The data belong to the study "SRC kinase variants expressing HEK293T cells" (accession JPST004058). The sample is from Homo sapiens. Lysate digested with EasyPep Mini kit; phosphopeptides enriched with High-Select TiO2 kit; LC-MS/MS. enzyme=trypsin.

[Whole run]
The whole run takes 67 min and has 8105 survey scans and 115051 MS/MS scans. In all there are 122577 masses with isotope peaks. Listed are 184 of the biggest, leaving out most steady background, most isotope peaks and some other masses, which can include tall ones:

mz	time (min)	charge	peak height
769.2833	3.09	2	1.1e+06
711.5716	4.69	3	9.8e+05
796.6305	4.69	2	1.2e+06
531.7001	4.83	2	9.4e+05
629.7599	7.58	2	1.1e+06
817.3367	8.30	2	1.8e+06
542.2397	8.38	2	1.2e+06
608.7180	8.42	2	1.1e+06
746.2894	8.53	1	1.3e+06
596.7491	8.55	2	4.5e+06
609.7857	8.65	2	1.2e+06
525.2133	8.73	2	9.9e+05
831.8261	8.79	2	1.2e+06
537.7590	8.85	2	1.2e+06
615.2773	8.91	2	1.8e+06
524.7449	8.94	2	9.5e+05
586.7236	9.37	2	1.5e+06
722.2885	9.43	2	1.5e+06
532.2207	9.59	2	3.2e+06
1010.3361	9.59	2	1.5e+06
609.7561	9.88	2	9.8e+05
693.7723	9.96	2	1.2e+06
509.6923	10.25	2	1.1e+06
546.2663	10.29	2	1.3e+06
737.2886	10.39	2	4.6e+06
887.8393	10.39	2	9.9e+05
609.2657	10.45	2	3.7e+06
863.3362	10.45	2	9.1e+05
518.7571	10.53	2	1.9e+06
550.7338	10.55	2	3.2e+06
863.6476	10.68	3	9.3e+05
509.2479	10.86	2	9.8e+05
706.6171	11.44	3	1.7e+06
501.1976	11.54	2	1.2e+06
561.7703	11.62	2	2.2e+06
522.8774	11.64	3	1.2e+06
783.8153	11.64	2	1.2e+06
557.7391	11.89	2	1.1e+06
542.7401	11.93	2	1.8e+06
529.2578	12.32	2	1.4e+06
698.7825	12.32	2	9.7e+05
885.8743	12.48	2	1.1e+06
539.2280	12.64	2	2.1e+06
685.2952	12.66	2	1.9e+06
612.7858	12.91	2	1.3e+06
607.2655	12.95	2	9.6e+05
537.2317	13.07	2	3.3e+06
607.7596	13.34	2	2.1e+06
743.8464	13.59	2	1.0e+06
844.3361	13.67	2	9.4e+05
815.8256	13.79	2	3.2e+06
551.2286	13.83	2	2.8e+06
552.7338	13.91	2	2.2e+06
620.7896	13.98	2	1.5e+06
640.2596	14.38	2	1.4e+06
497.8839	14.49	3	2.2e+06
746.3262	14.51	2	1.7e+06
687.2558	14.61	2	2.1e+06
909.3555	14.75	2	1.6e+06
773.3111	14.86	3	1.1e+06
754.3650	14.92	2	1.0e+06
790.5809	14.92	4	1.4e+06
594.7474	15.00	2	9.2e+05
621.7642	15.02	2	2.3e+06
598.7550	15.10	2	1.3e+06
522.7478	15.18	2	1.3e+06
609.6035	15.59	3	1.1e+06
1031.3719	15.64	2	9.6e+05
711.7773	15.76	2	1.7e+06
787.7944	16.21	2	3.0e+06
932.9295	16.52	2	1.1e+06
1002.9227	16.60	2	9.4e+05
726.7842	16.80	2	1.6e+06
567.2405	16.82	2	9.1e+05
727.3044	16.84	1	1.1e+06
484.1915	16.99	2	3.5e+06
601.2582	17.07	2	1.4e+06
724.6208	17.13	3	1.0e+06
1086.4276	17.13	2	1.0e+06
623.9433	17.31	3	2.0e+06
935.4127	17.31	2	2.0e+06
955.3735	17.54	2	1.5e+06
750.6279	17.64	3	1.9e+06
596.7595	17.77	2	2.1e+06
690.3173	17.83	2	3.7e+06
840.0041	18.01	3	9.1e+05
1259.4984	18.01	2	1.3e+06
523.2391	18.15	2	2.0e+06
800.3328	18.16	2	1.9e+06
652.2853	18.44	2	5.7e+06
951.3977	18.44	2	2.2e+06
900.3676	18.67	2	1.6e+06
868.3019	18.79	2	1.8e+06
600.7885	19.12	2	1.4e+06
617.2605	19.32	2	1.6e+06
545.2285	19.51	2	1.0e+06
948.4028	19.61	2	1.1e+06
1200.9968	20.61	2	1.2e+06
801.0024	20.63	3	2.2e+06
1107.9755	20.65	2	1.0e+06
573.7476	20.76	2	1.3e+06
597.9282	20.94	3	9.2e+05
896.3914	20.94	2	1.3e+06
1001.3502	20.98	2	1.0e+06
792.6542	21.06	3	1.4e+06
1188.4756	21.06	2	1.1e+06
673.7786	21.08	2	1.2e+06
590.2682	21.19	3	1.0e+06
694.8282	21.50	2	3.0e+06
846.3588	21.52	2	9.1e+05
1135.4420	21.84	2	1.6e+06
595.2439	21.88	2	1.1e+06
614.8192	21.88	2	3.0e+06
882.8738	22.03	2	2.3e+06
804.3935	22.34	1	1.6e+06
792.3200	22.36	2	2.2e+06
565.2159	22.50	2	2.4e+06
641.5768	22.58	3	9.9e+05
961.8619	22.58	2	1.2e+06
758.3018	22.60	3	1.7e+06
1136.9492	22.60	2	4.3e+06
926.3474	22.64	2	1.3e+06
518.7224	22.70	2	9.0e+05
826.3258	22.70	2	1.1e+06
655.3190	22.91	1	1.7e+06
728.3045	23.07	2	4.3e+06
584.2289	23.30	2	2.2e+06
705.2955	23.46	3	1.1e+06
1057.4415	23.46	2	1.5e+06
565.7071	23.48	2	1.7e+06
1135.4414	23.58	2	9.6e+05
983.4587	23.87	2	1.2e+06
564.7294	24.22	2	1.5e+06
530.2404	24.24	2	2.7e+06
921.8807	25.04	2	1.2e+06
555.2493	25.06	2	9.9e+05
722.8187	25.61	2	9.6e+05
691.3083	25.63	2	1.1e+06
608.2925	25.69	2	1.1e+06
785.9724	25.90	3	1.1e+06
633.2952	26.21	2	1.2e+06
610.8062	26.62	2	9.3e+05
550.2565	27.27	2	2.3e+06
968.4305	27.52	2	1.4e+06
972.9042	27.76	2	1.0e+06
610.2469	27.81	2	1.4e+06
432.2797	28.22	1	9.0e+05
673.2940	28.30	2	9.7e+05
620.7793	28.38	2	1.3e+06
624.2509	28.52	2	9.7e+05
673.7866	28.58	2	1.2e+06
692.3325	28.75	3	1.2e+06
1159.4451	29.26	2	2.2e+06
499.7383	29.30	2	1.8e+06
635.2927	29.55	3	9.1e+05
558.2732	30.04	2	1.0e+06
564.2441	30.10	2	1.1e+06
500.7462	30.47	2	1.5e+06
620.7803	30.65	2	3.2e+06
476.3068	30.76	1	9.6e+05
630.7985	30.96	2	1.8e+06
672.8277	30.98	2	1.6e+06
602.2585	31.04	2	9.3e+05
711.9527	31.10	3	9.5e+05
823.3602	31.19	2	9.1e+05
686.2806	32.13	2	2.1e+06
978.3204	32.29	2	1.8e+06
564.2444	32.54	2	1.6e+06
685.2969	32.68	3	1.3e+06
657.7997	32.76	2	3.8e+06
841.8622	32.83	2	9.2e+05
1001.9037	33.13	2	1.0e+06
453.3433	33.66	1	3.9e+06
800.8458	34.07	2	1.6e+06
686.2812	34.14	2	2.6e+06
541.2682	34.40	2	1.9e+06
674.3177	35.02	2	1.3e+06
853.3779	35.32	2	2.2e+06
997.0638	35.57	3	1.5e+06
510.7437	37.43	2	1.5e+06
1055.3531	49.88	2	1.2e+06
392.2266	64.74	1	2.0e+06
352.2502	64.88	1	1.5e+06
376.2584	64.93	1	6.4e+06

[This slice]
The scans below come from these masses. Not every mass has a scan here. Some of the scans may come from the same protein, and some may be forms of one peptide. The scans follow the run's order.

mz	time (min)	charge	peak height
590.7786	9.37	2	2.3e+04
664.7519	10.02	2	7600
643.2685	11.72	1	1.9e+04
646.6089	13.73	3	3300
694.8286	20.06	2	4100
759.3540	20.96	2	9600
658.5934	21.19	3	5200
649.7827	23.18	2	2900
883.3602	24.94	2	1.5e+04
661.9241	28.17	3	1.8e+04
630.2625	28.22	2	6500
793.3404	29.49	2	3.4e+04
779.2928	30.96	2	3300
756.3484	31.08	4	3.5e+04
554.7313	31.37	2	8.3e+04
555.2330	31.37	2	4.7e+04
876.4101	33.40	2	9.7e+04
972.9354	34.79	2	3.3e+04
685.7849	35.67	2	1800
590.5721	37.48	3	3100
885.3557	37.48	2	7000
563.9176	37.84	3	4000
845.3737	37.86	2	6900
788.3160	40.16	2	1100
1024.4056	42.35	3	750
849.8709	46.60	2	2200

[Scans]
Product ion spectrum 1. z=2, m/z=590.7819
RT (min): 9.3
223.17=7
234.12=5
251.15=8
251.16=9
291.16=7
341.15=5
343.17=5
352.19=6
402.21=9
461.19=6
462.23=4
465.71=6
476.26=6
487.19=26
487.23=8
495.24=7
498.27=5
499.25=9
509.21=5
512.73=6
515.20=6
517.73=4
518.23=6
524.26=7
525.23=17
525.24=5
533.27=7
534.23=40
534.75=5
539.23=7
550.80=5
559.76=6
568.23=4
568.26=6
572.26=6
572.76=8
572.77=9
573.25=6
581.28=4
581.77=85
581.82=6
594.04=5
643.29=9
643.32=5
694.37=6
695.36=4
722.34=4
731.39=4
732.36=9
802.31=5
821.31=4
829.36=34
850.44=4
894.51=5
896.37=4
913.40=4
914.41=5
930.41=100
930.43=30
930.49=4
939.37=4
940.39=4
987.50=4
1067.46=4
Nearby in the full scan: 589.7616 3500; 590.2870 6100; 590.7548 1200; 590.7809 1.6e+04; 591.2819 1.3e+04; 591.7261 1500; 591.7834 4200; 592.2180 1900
Labelled peaks: 487.19 -> y3 +PY[Phospho]K | 643.29 -> y4 +R | 829.36 -> y6 +GE | 930.41 -> y7 +T | 465.71 -> y7++ | 1067.46 -> y8 +H | 534.23 -> y8++ | 251.15 -> b2 +IH | 352.19 -> b3 +T | 694.37 -> b6 +GER | 517.73 -> b8++ +PY[Phospho] | 525.23 -> y8-H2O++ | 509.21 -> b8-NH3++ | 581.77 -> precursor-H2O++ | 343.17 -> GER internal
First choice: IHTGERPY[Phospho]K
Estimated confidence: 90%
Next best: LHTGERPY[Phospho]K 5%

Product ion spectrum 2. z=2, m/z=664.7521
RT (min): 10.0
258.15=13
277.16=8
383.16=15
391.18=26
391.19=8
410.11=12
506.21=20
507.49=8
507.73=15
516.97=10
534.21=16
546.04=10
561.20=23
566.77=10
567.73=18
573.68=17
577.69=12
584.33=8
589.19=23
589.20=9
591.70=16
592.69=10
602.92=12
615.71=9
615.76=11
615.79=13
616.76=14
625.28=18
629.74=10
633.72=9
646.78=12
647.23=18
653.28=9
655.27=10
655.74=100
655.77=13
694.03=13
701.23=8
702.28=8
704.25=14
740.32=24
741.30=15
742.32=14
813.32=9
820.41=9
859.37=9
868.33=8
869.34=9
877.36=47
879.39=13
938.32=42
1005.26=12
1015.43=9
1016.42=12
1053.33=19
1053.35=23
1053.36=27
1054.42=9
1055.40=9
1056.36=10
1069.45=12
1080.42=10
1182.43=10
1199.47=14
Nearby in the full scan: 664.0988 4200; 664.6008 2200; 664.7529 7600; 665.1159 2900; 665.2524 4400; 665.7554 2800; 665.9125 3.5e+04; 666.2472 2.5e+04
Labelled peaks: 391.18 -> y3 +DEK | 506.21 -> y4 +D | 653.28 -> y5 +F | 740.32 -> y6 +S | 877.36 -> y7 +H | 507.73 -> y8++ +H | 589.19 -> b4 | 938.32 -> b7 +SFD | 1053.35 -> b8 +D | 591.70 -> b9++ +E | 859.37 -> y7-H2O | 561.20 -> a4 | 615.76 -> precursor-H3PO4++ | 655.74 -> precursor-H2O++
First choice: AY[Phospho]HHSFDDEK
Estimated confidence: 99%
Next best: none found

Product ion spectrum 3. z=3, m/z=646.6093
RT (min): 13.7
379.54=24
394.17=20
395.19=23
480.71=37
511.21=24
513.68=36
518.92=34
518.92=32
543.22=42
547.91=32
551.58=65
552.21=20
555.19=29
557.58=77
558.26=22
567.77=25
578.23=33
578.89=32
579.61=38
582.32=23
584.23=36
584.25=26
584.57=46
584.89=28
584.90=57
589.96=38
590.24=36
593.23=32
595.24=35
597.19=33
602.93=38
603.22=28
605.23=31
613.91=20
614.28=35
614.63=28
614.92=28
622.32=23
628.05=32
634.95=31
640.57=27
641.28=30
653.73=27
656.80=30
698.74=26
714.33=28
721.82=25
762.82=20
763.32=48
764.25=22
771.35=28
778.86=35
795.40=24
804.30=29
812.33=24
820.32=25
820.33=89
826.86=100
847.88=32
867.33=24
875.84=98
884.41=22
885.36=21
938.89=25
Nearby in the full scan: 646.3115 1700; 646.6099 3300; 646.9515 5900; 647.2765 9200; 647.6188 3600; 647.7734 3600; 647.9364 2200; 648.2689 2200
Labelled peaks: 762.82 -> y12++ | 820.33 -> y13++ +D | 656.80 -> y11-H3PO4++ | 771.35 -> y13-H3PO4++ | 875.84 -> y14-NH3++ | 511.21 -> b5-NH3 | 653.73 -> b11-NH3++
First choice: GIQDNS[Phospho]PQHS[Phospho]VENKPK
Estimated confidence: 60%
Next best: none found

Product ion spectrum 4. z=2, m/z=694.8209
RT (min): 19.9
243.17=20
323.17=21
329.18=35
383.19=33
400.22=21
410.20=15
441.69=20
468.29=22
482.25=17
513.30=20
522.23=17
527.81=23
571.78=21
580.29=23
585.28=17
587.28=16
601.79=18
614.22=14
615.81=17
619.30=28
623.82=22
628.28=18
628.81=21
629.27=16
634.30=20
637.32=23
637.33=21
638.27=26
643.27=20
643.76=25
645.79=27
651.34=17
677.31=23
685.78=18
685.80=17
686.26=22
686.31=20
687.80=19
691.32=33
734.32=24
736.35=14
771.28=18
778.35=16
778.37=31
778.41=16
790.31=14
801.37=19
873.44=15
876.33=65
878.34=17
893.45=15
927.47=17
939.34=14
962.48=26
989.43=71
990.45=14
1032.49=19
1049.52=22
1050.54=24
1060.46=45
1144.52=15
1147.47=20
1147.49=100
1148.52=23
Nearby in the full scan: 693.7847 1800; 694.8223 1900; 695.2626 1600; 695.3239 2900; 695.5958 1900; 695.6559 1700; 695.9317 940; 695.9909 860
Labelled peaks: 876.33 -> y8 | 989.43 -> y9 +L | 1060.46 -> y10 +A | 1147.49 -> y11 +S | 638.27 -> y12++ +Q | 329.18 -> b3 +LQS | 400.22 -> b4 +A | 513.30 -> b5 +L | 691.32 -> y7-H3PO4 | 771.28 -> y7-H2O | 778.35 -> y8-H3PO4 | 962.48 -> y10-H3PO4 | 1049.52 -> y11-H3PO4 | 629.27 -> y12-H2O++ | 383.19 -> b4-NH3 | 685.80 -> precursor-H2O++ | 686.31 -> precursor-NH3++
First choice: LQSALSSSTS[Phospho]AEK
Estimated confidence: 20%
Next best: LQSALSSS[Phospho]TSAEK 20%; LQSALSS[Phospho]STSAEK 15%; LQSALSSST[Phospho]SAEK 5%

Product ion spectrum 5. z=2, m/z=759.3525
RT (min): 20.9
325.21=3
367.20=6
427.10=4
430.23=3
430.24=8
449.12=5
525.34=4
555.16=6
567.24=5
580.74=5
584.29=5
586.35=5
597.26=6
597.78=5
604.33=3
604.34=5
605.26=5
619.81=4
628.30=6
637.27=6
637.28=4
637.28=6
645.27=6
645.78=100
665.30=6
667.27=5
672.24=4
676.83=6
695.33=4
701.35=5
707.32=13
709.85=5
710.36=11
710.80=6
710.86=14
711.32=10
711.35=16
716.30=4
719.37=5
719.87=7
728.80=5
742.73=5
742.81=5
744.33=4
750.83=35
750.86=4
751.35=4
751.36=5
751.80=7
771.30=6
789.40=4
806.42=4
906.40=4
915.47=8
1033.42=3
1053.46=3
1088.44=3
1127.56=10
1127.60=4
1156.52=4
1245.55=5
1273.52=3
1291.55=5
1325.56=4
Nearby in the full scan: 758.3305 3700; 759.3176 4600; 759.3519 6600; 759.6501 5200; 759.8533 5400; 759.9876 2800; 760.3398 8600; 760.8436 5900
Labelled peaks: 430.24 -> y4 | 586.35 -> y5 +R | 806.42 -> y7 +GY | 597.26 -> y10++ +SGY[Phospho] | 645.78 -> y11++ +P | 1088.44 -> b9 | 789.40 -> y7-NH3 | 1273.52 -> y11-NH3 | 637.28 -> y11-NH3++ | 1325.56 -> b12-H2O | 710.36 -> precursor-H3PO4++ | 750.83 -> precursor-NH3++ | 710.86 -> precursor-H3PO4++ isotope
First choice: NLPSGY[Phospho]GYRPASR
Estimated confidence: 80%
Next best: NLPS[Phospho]GYGYRPASR 5%

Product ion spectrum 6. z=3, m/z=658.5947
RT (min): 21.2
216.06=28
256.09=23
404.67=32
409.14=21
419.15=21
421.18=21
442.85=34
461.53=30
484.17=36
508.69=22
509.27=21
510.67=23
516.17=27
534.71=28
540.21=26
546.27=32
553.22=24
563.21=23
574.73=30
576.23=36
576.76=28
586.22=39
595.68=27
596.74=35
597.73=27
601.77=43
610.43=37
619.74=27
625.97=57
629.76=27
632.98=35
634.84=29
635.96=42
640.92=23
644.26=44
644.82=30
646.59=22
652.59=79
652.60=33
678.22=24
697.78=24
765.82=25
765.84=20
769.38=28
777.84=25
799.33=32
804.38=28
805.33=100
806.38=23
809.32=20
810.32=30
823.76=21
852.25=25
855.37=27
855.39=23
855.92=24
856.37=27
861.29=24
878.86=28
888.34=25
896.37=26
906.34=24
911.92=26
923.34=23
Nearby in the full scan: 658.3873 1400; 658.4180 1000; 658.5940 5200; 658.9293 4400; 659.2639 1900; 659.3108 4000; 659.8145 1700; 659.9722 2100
Labelled peaks: 805.33 -> y6 | 765.82 -> y13++ | 896.37 -> b7 | 534.71 -> b9++ +GD | 574.73 -> y10-NH3++ | 563.21 -> b4-H2O | 678.22 -> b5-H2O | 576.23 -> b10-H2O++ | 619.74 -> b11-H2O++ | 652.59 -> precursor-H2O+++
First choice: SLY[Phospho]HDISGDTSGDY[Phospho]RK
Estimated confidence: 75%
Next best: S[Phospho]LYHDISGDTSGDY[Phospho]RK 10%

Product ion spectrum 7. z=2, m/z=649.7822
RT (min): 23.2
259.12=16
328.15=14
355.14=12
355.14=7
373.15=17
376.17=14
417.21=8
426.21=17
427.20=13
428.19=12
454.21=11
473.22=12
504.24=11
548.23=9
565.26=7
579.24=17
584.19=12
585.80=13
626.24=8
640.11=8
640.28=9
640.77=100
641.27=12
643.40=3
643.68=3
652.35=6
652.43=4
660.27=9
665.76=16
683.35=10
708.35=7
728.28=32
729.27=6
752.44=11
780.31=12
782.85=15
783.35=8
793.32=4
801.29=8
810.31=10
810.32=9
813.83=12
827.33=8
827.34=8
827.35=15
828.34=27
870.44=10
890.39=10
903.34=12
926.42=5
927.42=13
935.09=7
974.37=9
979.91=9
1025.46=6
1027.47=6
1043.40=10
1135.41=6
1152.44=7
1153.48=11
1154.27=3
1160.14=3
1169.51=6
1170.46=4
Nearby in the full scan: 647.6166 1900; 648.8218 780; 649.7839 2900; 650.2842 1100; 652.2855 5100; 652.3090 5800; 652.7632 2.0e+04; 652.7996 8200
Labelled peaks: 728.28 -> y5 | 827.34 -> y6 +V | 926.42 -> y7 +V | 1169.51 -> y9 +GW | 373.15 -> b3 +EGW | 708.35 -> b6 +VVH | 1152.44 -> b9 +Y[Phospho]SN | 810.32 -> y6-NH3 | 548.23 -> y8-NH3++ | 355.14 -> b3-H2O | 454.21 -> b4-H2O | 1135.41 -> b9-NH3 | 640.77 -> precursor-H2O++ | 641.27 -> precursor-NH3++
First choice: EGWVVHY[Phospho]SNK
Estimated confidence: 98%
Next best: none found

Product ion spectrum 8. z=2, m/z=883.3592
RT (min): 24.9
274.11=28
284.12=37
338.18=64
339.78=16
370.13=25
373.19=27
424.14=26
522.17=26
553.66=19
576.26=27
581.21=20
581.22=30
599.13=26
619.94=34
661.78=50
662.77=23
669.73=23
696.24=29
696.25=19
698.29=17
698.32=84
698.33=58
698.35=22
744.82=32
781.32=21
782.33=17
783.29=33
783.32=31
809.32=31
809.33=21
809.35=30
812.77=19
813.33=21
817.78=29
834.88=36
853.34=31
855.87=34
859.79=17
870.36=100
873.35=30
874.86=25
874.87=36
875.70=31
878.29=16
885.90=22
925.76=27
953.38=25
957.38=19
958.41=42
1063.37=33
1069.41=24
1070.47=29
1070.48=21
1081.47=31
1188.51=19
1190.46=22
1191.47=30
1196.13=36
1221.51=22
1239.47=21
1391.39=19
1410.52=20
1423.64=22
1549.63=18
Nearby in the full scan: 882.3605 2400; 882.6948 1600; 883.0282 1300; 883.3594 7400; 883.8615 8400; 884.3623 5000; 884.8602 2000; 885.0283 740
Labelled peaks: 338.18 -> y2 +YR | 698.32 -> y6 | 813.33 -> y7 +D | 870.36 -> y8 +G | 957.38 -> y9 +S | 1070.47 -> y10 +I | 661.78 -> y12++ +HD | 783.29 -> y13++ +Y[Phospho] | 581.22 -> b4 | 696.24 -> b5 +D | 809.32 -> b6 +I | 953.38 -> b8 +SG | 853.34 -> y8-NH3 | 1410.52 -> b13-H2O | 781.32 -> a6 | 874.86 -> precursor-NH3++
First choice: SLY[Phospho]HDISGDTSGDYR
Estimated confidence: 98%
Next best: none found

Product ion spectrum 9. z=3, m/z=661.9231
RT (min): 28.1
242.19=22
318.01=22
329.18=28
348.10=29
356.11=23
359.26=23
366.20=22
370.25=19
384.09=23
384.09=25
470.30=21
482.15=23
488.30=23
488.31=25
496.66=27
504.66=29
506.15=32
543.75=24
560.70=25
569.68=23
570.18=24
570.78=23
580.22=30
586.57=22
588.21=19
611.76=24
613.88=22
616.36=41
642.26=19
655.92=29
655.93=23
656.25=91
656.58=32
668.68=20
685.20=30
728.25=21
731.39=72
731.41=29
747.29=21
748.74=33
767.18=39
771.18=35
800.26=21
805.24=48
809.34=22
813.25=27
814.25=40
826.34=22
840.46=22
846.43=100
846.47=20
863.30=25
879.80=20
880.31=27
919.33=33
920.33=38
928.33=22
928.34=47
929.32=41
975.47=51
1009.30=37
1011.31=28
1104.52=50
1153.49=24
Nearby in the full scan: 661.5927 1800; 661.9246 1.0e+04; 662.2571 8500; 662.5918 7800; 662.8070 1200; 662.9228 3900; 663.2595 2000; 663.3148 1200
Labelled peaks: none made
First choice: unidentified

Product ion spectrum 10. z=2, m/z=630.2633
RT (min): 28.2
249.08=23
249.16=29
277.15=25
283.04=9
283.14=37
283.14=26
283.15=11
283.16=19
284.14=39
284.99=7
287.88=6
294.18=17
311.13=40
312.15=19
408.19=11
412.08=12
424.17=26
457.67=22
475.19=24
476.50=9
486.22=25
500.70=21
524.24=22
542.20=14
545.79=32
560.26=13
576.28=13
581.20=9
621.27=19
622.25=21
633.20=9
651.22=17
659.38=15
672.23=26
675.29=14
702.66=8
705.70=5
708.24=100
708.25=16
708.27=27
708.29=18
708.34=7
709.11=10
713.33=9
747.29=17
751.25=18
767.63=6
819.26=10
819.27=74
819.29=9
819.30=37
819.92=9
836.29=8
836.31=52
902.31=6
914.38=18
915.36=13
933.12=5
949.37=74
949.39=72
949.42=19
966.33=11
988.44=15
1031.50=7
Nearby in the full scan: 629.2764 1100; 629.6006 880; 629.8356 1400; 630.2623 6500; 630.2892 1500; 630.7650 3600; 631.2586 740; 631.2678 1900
Labelled peaks: 408.19 -> y3 +C[Carbamidomethyl]TK | 651.22 -> y4 +Y[Phospho] | 708.24 -> y5 +G | 836.31 -> y6 +Q | 949.39 -> y7 +L | 475.19 -> y7++ | 311.13 -> b2 +FY | 819.27 -> y6-NH3 | 283.14 -> a2 | 542.20 -> LQGY[Phospho] internal
First choice: FYLQGY[Phospho]C[Carbamidomethyl]TK
Estimated confidence: 99%
Next best: none found

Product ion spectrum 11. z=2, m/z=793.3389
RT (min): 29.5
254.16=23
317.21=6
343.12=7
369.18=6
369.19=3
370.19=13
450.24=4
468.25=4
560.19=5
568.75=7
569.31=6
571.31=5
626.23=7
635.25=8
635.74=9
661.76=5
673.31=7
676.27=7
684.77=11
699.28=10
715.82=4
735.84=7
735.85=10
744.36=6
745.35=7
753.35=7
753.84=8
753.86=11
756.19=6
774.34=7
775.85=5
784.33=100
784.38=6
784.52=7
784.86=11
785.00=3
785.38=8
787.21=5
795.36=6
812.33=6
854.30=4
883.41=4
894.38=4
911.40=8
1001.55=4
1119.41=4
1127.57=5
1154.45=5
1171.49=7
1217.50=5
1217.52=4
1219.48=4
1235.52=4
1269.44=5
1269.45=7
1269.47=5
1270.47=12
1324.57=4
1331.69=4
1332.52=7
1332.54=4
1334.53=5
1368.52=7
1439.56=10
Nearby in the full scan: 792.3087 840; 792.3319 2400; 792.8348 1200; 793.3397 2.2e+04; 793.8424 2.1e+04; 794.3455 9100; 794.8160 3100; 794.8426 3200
Labelled peaks: 317.21 -> y3 +VAK | 774.34 -> y6 +VY[Phospho]D | 1217.50 -> y9 +VTY[Phospho] | 1332.52 -> y10 +D | 254.16 -> b2 +RP | 369.19 -> b3 +D | 468.25 -> b4 +V | 569.31 -> b5 +T | 812.33 -> b6 +Y[Phospho] | 911.40 -> b7 +V | 1154.45 -> b8 +Y[Phospho] | 1269.45 -> b9 +D | 1368.52 -> b10 +V | 684.77 -> b10++ | 1439.56 -> b11 +A | 450.24 -> b4-H2O | 894.38 -> b7-NH3 | 626.23 -> b9-H2O++ | 676.27 -> b10-NH3++ | 883.41 -> a7 | 744.36 -> precursor-H3PO4++ | 784.33 -> precursor-H2O++
First choice: RPDVTY[Phospho]VY[Phospho]DVAK
Estimated confidence: 99%
Next best: none found

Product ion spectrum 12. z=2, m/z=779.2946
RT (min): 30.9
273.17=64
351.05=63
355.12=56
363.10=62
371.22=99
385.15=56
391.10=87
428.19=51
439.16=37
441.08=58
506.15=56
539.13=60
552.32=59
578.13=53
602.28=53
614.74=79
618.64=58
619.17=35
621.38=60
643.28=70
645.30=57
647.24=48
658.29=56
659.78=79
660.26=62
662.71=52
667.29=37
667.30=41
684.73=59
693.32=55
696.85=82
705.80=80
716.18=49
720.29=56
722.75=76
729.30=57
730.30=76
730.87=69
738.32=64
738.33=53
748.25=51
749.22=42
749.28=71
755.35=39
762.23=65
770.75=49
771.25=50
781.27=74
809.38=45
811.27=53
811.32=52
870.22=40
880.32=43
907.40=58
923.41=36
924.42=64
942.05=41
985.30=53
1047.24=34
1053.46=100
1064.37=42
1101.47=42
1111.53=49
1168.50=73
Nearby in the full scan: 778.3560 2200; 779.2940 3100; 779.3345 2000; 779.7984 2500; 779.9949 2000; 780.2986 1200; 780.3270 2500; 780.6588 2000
Labelled peaks: 667.29 -> y5 | 738.33 -> y6 +A | 809.38 -> y7 +A | 923.41 -> y8 +N | 391.10 -> b2 +Y[Phospho]F | 749.22 -> b5 +DEN | 730.30 -> precursor-H3PO4++
First choice: Y[Phospho]FDENAAEDFEK
Estimated confidence: 90%
Next best: none found

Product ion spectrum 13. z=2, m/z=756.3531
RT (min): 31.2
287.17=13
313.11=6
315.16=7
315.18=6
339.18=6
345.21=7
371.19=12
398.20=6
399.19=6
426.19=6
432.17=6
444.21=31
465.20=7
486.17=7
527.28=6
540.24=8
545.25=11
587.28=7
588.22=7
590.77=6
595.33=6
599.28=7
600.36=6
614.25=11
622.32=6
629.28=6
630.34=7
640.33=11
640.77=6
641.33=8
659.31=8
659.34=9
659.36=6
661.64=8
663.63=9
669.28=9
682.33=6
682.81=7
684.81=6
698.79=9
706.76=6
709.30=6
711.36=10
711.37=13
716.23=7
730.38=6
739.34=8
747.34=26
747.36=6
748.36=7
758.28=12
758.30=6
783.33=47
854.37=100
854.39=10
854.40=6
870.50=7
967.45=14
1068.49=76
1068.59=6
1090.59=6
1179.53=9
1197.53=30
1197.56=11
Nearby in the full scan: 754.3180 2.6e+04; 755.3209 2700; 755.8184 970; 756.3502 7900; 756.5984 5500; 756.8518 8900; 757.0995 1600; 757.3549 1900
Labelled peaks: 540.24 -> y4 | 669.28 -> y5 +E | 783.33 -> y6 +N | 854.37 -> y7 +A | 967.45 -> y8 +I | 1068.49 -> y9 +T | 1197.53 -> y10 +E | 444.21 -> b5 | 545.25 -> b6 +T | 1179.53 -> y10-H2O | 590.77 -> y10-NH3++ | 426.19 -> b5-H2O | 640.33 -> b7-H2O | 711.37 -> b8-H2O | 747.34 -> precursor-H2O++
First choice: SGGIETIANEYSDR
Estimated confidence: 99%
Next best: none found

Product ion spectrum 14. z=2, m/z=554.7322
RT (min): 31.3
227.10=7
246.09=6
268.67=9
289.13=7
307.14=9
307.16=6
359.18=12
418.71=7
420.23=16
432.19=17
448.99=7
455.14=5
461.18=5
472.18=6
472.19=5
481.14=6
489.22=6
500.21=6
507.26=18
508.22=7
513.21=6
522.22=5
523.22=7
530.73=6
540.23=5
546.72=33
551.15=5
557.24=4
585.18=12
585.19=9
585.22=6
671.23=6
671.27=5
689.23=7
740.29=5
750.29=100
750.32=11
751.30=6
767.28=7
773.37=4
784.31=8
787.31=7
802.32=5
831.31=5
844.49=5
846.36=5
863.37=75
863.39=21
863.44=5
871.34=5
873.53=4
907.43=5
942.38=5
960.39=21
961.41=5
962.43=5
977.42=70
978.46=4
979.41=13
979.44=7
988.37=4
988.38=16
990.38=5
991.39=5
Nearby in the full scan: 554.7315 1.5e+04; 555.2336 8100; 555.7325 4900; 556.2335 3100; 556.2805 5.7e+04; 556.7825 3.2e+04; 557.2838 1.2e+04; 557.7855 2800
Labelled peaks: 307.14 -> y2 +C[Carbamidomethyl]K | 420.23 -> y3 +L | 507.26 -> y4 +S | 750.29 -> y5 +Y[Phospho] | 863.37 -> y6 +L | 432.19 -> y6++ | 977.42 -> y7 +N | 489.22 -> y7++ | 246.09 -> b2 +MN | 359.18 -> b3 +L | 689.23 -> b5 +Y[Phospho]S | 802.32 -> b6 +L | 846.36 -> y6-NH3 | 960.39 -> y7-NH3 | 585.18 -> b4-NH3 | 671.23 -> b5-H2O | 784.31 -> b6-H2O
First choice: MNLY[Phospho]SLC[Carbamidomethyl]K
Estimated confidence: 99%
Next best: none found

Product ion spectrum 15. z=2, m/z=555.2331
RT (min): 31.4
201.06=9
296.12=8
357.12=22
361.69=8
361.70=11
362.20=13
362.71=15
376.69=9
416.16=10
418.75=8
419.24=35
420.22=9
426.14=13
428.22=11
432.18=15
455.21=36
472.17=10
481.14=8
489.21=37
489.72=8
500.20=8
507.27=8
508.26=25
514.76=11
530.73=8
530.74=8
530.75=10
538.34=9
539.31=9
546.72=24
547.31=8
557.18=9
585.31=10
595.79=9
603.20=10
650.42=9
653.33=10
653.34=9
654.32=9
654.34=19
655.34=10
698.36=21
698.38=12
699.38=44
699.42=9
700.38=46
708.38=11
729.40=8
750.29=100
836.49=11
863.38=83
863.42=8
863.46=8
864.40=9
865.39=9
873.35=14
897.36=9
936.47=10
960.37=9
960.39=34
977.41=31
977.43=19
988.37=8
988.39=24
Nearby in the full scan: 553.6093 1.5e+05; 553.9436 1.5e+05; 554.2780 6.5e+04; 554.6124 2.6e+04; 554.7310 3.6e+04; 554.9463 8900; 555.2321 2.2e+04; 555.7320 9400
Labelled peaks: none made
First choice: unknown

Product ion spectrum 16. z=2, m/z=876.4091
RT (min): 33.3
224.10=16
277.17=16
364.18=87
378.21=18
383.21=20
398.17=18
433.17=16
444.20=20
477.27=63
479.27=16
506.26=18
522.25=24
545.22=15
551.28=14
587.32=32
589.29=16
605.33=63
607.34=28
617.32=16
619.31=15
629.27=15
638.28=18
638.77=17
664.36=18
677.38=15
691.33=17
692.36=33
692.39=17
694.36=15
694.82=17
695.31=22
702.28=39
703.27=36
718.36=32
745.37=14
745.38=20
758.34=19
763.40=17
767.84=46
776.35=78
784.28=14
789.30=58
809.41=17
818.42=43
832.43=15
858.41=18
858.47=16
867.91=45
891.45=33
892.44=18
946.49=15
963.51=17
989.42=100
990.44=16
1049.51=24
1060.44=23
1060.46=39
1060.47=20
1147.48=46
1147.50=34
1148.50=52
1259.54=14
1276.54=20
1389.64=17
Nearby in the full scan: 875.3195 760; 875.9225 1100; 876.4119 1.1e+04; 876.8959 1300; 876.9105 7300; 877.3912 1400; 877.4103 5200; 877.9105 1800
Labelled peaks: 702.28 -> y6 | 789.30 -> y7 +S | 989.42 -> y9 +LS | 1060.46 -> y10 +A | 1147.48 -> y11 +S | 638.28 -> y12++ +Q | 694.82 -> y13++ +L | 776.35 -> y14++ +Y | 364.18 -> b3 +TVY | 477.27 -> b4 +L | 605.33 -> b5 +Q | 692.36 -> b6 +S | 763.40 -> b7 +A | 963.51 -> b9 +LS | 691.33 -> y7-H3PO4 | 891.45 -> y9-H3PO4 | 1049.51 -> y11-H3PO4 | 589.29 -> y12-H3PO4++ | 629.27 -> y12-H2O++ | 767.84 -> y14-NH3++ | 587.32 -> b5-H2O | 745.38 -> b7-H2O | 858.47 -> b8-H2O | 946.49 -> b9-NH3 | 867.91 -> precursor-NH3++
First choice: TVYLQSALSSSTS[Phospho]AEK
Estimated confidence: 55%
Next best: TVYLQSALSSST[Phospho]SAEK 20%; TVYLQSALSS[Phospho]STSAEK 10%; TVYLQSALSSS[Phospho]TSAEK 10%

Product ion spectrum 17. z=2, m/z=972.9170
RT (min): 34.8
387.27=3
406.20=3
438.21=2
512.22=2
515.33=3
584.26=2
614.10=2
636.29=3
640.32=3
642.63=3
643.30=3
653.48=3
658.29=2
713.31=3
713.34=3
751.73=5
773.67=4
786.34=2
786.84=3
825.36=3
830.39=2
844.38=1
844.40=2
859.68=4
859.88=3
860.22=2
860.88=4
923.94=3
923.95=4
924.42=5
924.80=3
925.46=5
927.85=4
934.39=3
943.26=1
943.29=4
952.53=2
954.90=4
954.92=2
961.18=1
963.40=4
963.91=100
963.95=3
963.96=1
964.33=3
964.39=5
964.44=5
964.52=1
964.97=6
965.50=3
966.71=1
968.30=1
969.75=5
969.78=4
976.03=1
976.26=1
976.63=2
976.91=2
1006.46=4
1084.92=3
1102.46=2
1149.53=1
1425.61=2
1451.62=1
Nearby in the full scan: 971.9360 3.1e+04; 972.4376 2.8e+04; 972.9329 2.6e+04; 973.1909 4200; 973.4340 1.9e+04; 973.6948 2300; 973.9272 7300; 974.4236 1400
Labelled peaks: 387.27 -> y3 +LVR | 515.33 -> y4 +Q | 1102.46 -> y8 | 786.34 -> y12++ | 859.88 -> y13++ +F | 658.29 -> b5 | 825.36 -> b7-H2O | 923.94 -> precursor-H3PO4++ | 963.91 -> precursor-H2O++ | 964.39 -> precursor-NH3++ | 786.84 -> y12++ isotope
First choice: EPFFHGQDNY[Phospho]DQLVR
Estimated confidence: 90%
Next best: none found

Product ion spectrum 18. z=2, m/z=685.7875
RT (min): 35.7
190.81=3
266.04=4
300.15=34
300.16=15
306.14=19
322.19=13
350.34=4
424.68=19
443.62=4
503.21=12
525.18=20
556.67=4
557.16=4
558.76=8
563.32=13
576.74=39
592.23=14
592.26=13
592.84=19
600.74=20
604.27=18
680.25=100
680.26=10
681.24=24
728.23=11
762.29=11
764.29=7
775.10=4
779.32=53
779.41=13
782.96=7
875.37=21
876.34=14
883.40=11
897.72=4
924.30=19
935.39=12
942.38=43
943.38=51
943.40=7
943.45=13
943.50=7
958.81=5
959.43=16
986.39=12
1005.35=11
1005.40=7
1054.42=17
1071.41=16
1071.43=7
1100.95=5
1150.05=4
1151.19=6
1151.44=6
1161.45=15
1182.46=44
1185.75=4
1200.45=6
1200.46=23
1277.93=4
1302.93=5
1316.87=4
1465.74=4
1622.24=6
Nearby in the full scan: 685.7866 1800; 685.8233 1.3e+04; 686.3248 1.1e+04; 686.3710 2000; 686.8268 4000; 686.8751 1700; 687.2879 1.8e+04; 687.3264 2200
Labelled peaks: 322.19 -> y2 +FR | 680.25 -> y4 +Y[Phospho]D | 779.32 -> y5 +V | 942.38 -> y6 +Y | 1071.43 -> y7 +E | 1200.46 -> y8 +E | 600.74 -> y8++ | 300.15 -> b3 +AVE | 592.26 -> b5 +EY | 762.29 -> y5-NH3 | 1182.46 -> y8-H2O | 592.23 -> y8-NH3++ | 943.38 -> y6 isotope
First choice: AVEEYVY[Phospho]DFR
Estimated confidence: 99%
Next best: none found

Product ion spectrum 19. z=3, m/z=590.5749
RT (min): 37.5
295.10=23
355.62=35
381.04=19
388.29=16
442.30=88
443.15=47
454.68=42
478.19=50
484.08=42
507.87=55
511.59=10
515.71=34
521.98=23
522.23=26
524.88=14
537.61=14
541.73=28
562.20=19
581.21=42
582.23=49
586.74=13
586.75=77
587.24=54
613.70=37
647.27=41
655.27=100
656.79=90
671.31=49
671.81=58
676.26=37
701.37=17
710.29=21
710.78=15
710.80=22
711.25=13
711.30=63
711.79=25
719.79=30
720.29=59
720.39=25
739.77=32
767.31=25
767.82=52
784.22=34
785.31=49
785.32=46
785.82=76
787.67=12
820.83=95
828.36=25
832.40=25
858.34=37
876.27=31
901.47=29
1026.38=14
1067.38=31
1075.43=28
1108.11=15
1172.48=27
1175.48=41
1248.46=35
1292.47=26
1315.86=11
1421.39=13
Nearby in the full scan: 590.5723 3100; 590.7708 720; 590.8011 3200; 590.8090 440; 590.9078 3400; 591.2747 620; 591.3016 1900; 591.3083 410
Labelled peaks: 442.30 -> y4 | 832.40 -> y6 +FY[Phospho] | 1075.43 -> y7 +Y[Phospho] | 1172.48 -> y8 +P | 586.74 -> y8++ | 655.27 -> y9++ +H | 719.79 -> y10++ +E | 785.32 -> y11++ +M | 820.83 -> y12++ +A | 710.80 -> y10-H2O++ | 443.15 -> b4-H2O | 1067.38 -> b8-H2O | 785.82 -> y11++ isotope
First choice: EAMEHPY[Phospho]FY[Phospho]PVVK
Estimated confidence: 99%
Next best: none found

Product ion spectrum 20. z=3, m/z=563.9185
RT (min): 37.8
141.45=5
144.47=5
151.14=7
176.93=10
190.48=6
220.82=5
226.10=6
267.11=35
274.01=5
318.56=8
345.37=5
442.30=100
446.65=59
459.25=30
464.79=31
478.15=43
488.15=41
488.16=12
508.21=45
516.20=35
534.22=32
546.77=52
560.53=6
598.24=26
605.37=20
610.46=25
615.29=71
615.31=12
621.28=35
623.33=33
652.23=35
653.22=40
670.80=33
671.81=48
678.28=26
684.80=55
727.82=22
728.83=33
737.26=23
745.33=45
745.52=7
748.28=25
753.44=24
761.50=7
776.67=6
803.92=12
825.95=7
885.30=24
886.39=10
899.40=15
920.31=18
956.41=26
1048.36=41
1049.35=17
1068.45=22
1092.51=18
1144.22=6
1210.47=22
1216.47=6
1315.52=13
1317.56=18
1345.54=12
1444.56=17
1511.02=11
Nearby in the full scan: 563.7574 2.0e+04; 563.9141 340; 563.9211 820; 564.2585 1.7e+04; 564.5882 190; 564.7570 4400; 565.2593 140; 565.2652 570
Against scan 19, this peptide measures about 79.97 Da lighter. Recurring here: that scan's y4. Moved by the same mass, divided by the ion's charge: scan 19's y8 to 1092.51, y8++ to 546.77, y9++ to 615.29, y11++ to 745.33.
Labelled peaks: 442.30 -> y4 | 605.37 -> y5 +Y | 1092.51 -> y8 +PY[Phospho]F | 546.77 -> y8++ | 615.29 -> y9++ +H | 745.33 -> y11++ +ME | 598.24 -> b5 | 1444.56 -> b11 | 670.80 -> y10-H2O++ | 920.31 -> b7-H2O | 478.15 -> HPY[Phospho] internal | 488.16 -> PY[Phospho]F internal
First choice: EAMEHPY[Phospho]FYPVVK
Estimated confidence: 99%
Next best: none found

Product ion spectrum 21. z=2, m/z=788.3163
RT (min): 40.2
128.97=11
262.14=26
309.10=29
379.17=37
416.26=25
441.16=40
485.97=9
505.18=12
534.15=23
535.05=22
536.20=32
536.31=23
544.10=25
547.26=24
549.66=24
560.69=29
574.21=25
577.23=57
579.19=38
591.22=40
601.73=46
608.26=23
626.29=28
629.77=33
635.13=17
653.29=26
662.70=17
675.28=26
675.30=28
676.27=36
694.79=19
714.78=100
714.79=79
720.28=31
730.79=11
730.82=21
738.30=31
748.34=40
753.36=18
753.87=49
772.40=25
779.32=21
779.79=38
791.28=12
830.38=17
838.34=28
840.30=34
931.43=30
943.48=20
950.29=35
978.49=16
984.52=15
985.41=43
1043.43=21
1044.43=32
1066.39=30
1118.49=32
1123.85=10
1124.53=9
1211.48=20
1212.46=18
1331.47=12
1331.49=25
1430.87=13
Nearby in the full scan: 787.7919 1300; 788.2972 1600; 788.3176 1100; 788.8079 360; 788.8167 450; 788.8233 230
Labelled peaks: 262.14 -> y2 +DK | 505.18 -> y3 +Y[Phospho] | 675.28 -> y5 +GL | 838.34 -> y6 +Y | 985.41 -> y7 +F | 601.73 -> y9++ +C[Carbamidomethyl]G | 1331.49 -> y10 +E | 714.78 -> y11++ +P | 591.22 -> b5 | 738.30 -> b6 +F | 720.28 -> b6-H2O | 779.32 -> precursor-H2O++ | 779.79 -> precursor-NH3++
First choice: FPEC[Carbamidomethyl]GFYGLY[Phospho]DK
Estimated confidence: 99%
Next best: none found

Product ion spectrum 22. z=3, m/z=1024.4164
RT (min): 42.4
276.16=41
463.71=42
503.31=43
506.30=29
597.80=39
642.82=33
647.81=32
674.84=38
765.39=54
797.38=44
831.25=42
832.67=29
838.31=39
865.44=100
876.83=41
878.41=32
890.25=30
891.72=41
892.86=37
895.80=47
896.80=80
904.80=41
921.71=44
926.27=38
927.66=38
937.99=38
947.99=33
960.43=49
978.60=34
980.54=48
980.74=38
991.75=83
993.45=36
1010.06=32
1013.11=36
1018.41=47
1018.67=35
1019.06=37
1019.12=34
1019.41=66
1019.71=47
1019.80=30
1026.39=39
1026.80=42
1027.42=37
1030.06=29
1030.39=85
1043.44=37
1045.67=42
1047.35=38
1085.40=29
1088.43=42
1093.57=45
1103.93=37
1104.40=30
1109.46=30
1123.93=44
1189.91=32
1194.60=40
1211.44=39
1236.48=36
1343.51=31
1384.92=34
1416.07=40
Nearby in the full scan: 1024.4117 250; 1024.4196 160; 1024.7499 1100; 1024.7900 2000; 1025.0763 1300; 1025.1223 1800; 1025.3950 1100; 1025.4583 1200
Labelled peaks: 865.44 -> y7 | 1093.57 -> y9 +DI | 1194.60 -> y10 +T | 597.80 -> y10++ | 878.41 -> y15++ | 1019.41 -> y17++ +S[Phospho]D | 895.80 -> b15++ | 1047.35 -> b18++ +STD | 1211.44 -> b21++ +ITN | 991.75 -> precursor-H3PO4+++ | 1018.41 -> precursor-H2O+++
First choice: MADHLEGLS[Phospho]S[Phospho]DDEETSTDITNFNLEK
Estimated confidence: 40%
Next best: MADHLEGLS[Phospho]SDDEETS[Phospho]TDITNFNLEK 15%; MADHLEGLS[Phospho]SDDEET[Phospho]STDITNFNLEK 10%; MADHLEGLSS[Phospho]DDEETS[Phospho]TDITNFNLEK 10%

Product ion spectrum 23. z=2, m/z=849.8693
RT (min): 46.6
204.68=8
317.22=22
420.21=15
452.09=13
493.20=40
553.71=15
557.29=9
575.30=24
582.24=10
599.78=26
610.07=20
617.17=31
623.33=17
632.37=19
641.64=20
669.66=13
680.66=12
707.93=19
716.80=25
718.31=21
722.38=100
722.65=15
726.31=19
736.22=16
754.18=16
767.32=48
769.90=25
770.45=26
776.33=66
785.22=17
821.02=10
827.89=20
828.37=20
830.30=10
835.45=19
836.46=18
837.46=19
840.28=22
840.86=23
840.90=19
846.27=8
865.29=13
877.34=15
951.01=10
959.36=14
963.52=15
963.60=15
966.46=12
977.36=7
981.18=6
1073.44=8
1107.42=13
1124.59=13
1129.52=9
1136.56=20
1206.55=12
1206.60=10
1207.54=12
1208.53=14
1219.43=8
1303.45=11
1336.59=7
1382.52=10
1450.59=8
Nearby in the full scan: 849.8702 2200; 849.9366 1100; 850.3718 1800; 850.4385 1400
Labelled peaks: 317.22 -> y3 +LGK | 575.30 -> y5 +EE | 722.38 -> y6 +F | 835.45 -> y7 +L | 963.52 -> y8 +Q | 1206.55 -> y9 +Y[Phospho] | 1450.59 -> y11 +DE | 776.33 -> y12++ +T | 493.20 -> b4 | 736.22 -> b5 +Y[Phospho] | 977.36 -> b7 +QL | 1382.52 -> b10 +FEE | 557.29 -> y5-H2O | 716.80 -> y11-H2O++ | 767.32 -> y12-H2O++ | 846.27 -> b6-H2O | 959.36 -> b7-H2O | 1107.42 -> b8-NH3 | 840.86 -> precursor-H2O++
First choice: FTDEY[Phospho]QLFEELGK
Estimated confidence: 99%
Next best: none found

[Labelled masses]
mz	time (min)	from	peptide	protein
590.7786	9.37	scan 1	IHTGERPY[Phospho]K	ZKSCAN8 (or a close relative)
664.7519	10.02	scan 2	AY[Phospho]HHSFDDEK	YTHDC2
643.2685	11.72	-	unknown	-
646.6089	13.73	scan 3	GIQDNS[Phospho]PQHS[Phospho]VENKPK (uncertain)	CCDC138, if the peptide is right
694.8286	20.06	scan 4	LQSALSSSTS[Phospho]AEK (only a guess)	EI24, if the peptide is right
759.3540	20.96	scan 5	NLPSGY[Phospho]GYRPASR (site uncertain)	PPIP5K2
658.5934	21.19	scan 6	SLY[Phospho]HDISGDTSGDY[Phospho]RK (site uncertain)	ANXA11
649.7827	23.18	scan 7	EGWVVHY[Phospho]SNK	PRKD2
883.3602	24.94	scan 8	SLY[Phospho]HDISGDTSGDYR	ANXA11
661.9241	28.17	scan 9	unknown	-
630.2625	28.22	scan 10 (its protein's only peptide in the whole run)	FYLQGY[Phospho]C[Carbamidomethyl]TK	ZC3H6 (rests on one peptide)
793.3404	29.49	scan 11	RPDVTY[Phospho]VY[Phospho]DVAK	NEK7
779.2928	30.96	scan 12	Y[Phospho]FDENAAEDFEK	USP15
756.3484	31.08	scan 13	SGGIETIANEYSDR	HSPA4L
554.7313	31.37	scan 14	MNLY[Phospho]SLC[Carbamidomethyl]K	NEK7
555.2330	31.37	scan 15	unknown	-
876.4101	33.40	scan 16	TVYLQSALSSSTS[Phospho]AEK (site uncertain)	EI24
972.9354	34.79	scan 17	EPFFHGQDNY[Phospho]DQLVR	CSNK2A2
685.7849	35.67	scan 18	AVEEYVY[Phospho]DFR	HSPA4L
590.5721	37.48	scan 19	EAMEHPY[Phospho]FY[Phospho]PVVK	CSNK2A2
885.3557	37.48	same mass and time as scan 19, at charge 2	EAMEHPY[Phospho]FY[Phospho]PVVK	CSNK2A2
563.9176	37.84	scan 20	EAMEHPY[Phospho]FYPVVK	CSNK2A2
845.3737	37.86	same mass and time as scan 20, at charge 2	EAMEHPY[Phospho]FYPVVK	CSNK2A2
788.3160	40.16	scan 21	FPEC[Carbamidomethyl]GFYGLY[Phospho]DK	PRKD2
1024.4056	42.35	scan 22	MADHLEGLS[Phospho]S[Phospho]DDEETSTDITNFNLEK (only a guess)	PAXBP1, if the peptide is right
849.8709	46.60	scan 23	FTDEY[Phospho]QLFEELGK	CAMK2D

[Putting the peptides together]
- Scans 6 and 8: 2 peptides of Annexin A11 (ANXA11, P50995). These scans cover residues 480-495 of its 505 residues.
- Scans 7 and 21: 2 peptides of Serine/threonine-protein kinase D2 (PRKD2, Q9BZL6). These scans cover residues 81-92 and 401-410 of its 878 residues.
- Scans 11 and 14: 2 peptides of Serine/threonine-protein kinase Nek7 (NEK7, Q8TDX7). These scans cover residues 241-248 and 282-293 of its 302 residues.
- Scans 13 and 18: 2 peptides of Heat shock 70 kDa protein 4L (HSPA4L, O95757). These scans cover residues 20-33 and 623-632 of its 839 residues.
- Scans 17, 19 and 20: 2 peptides of Casein kinase II subunit alpha' (CSNK2A2, P19784). These scans cover residues 231-245 and 318-330 of its 350 residues.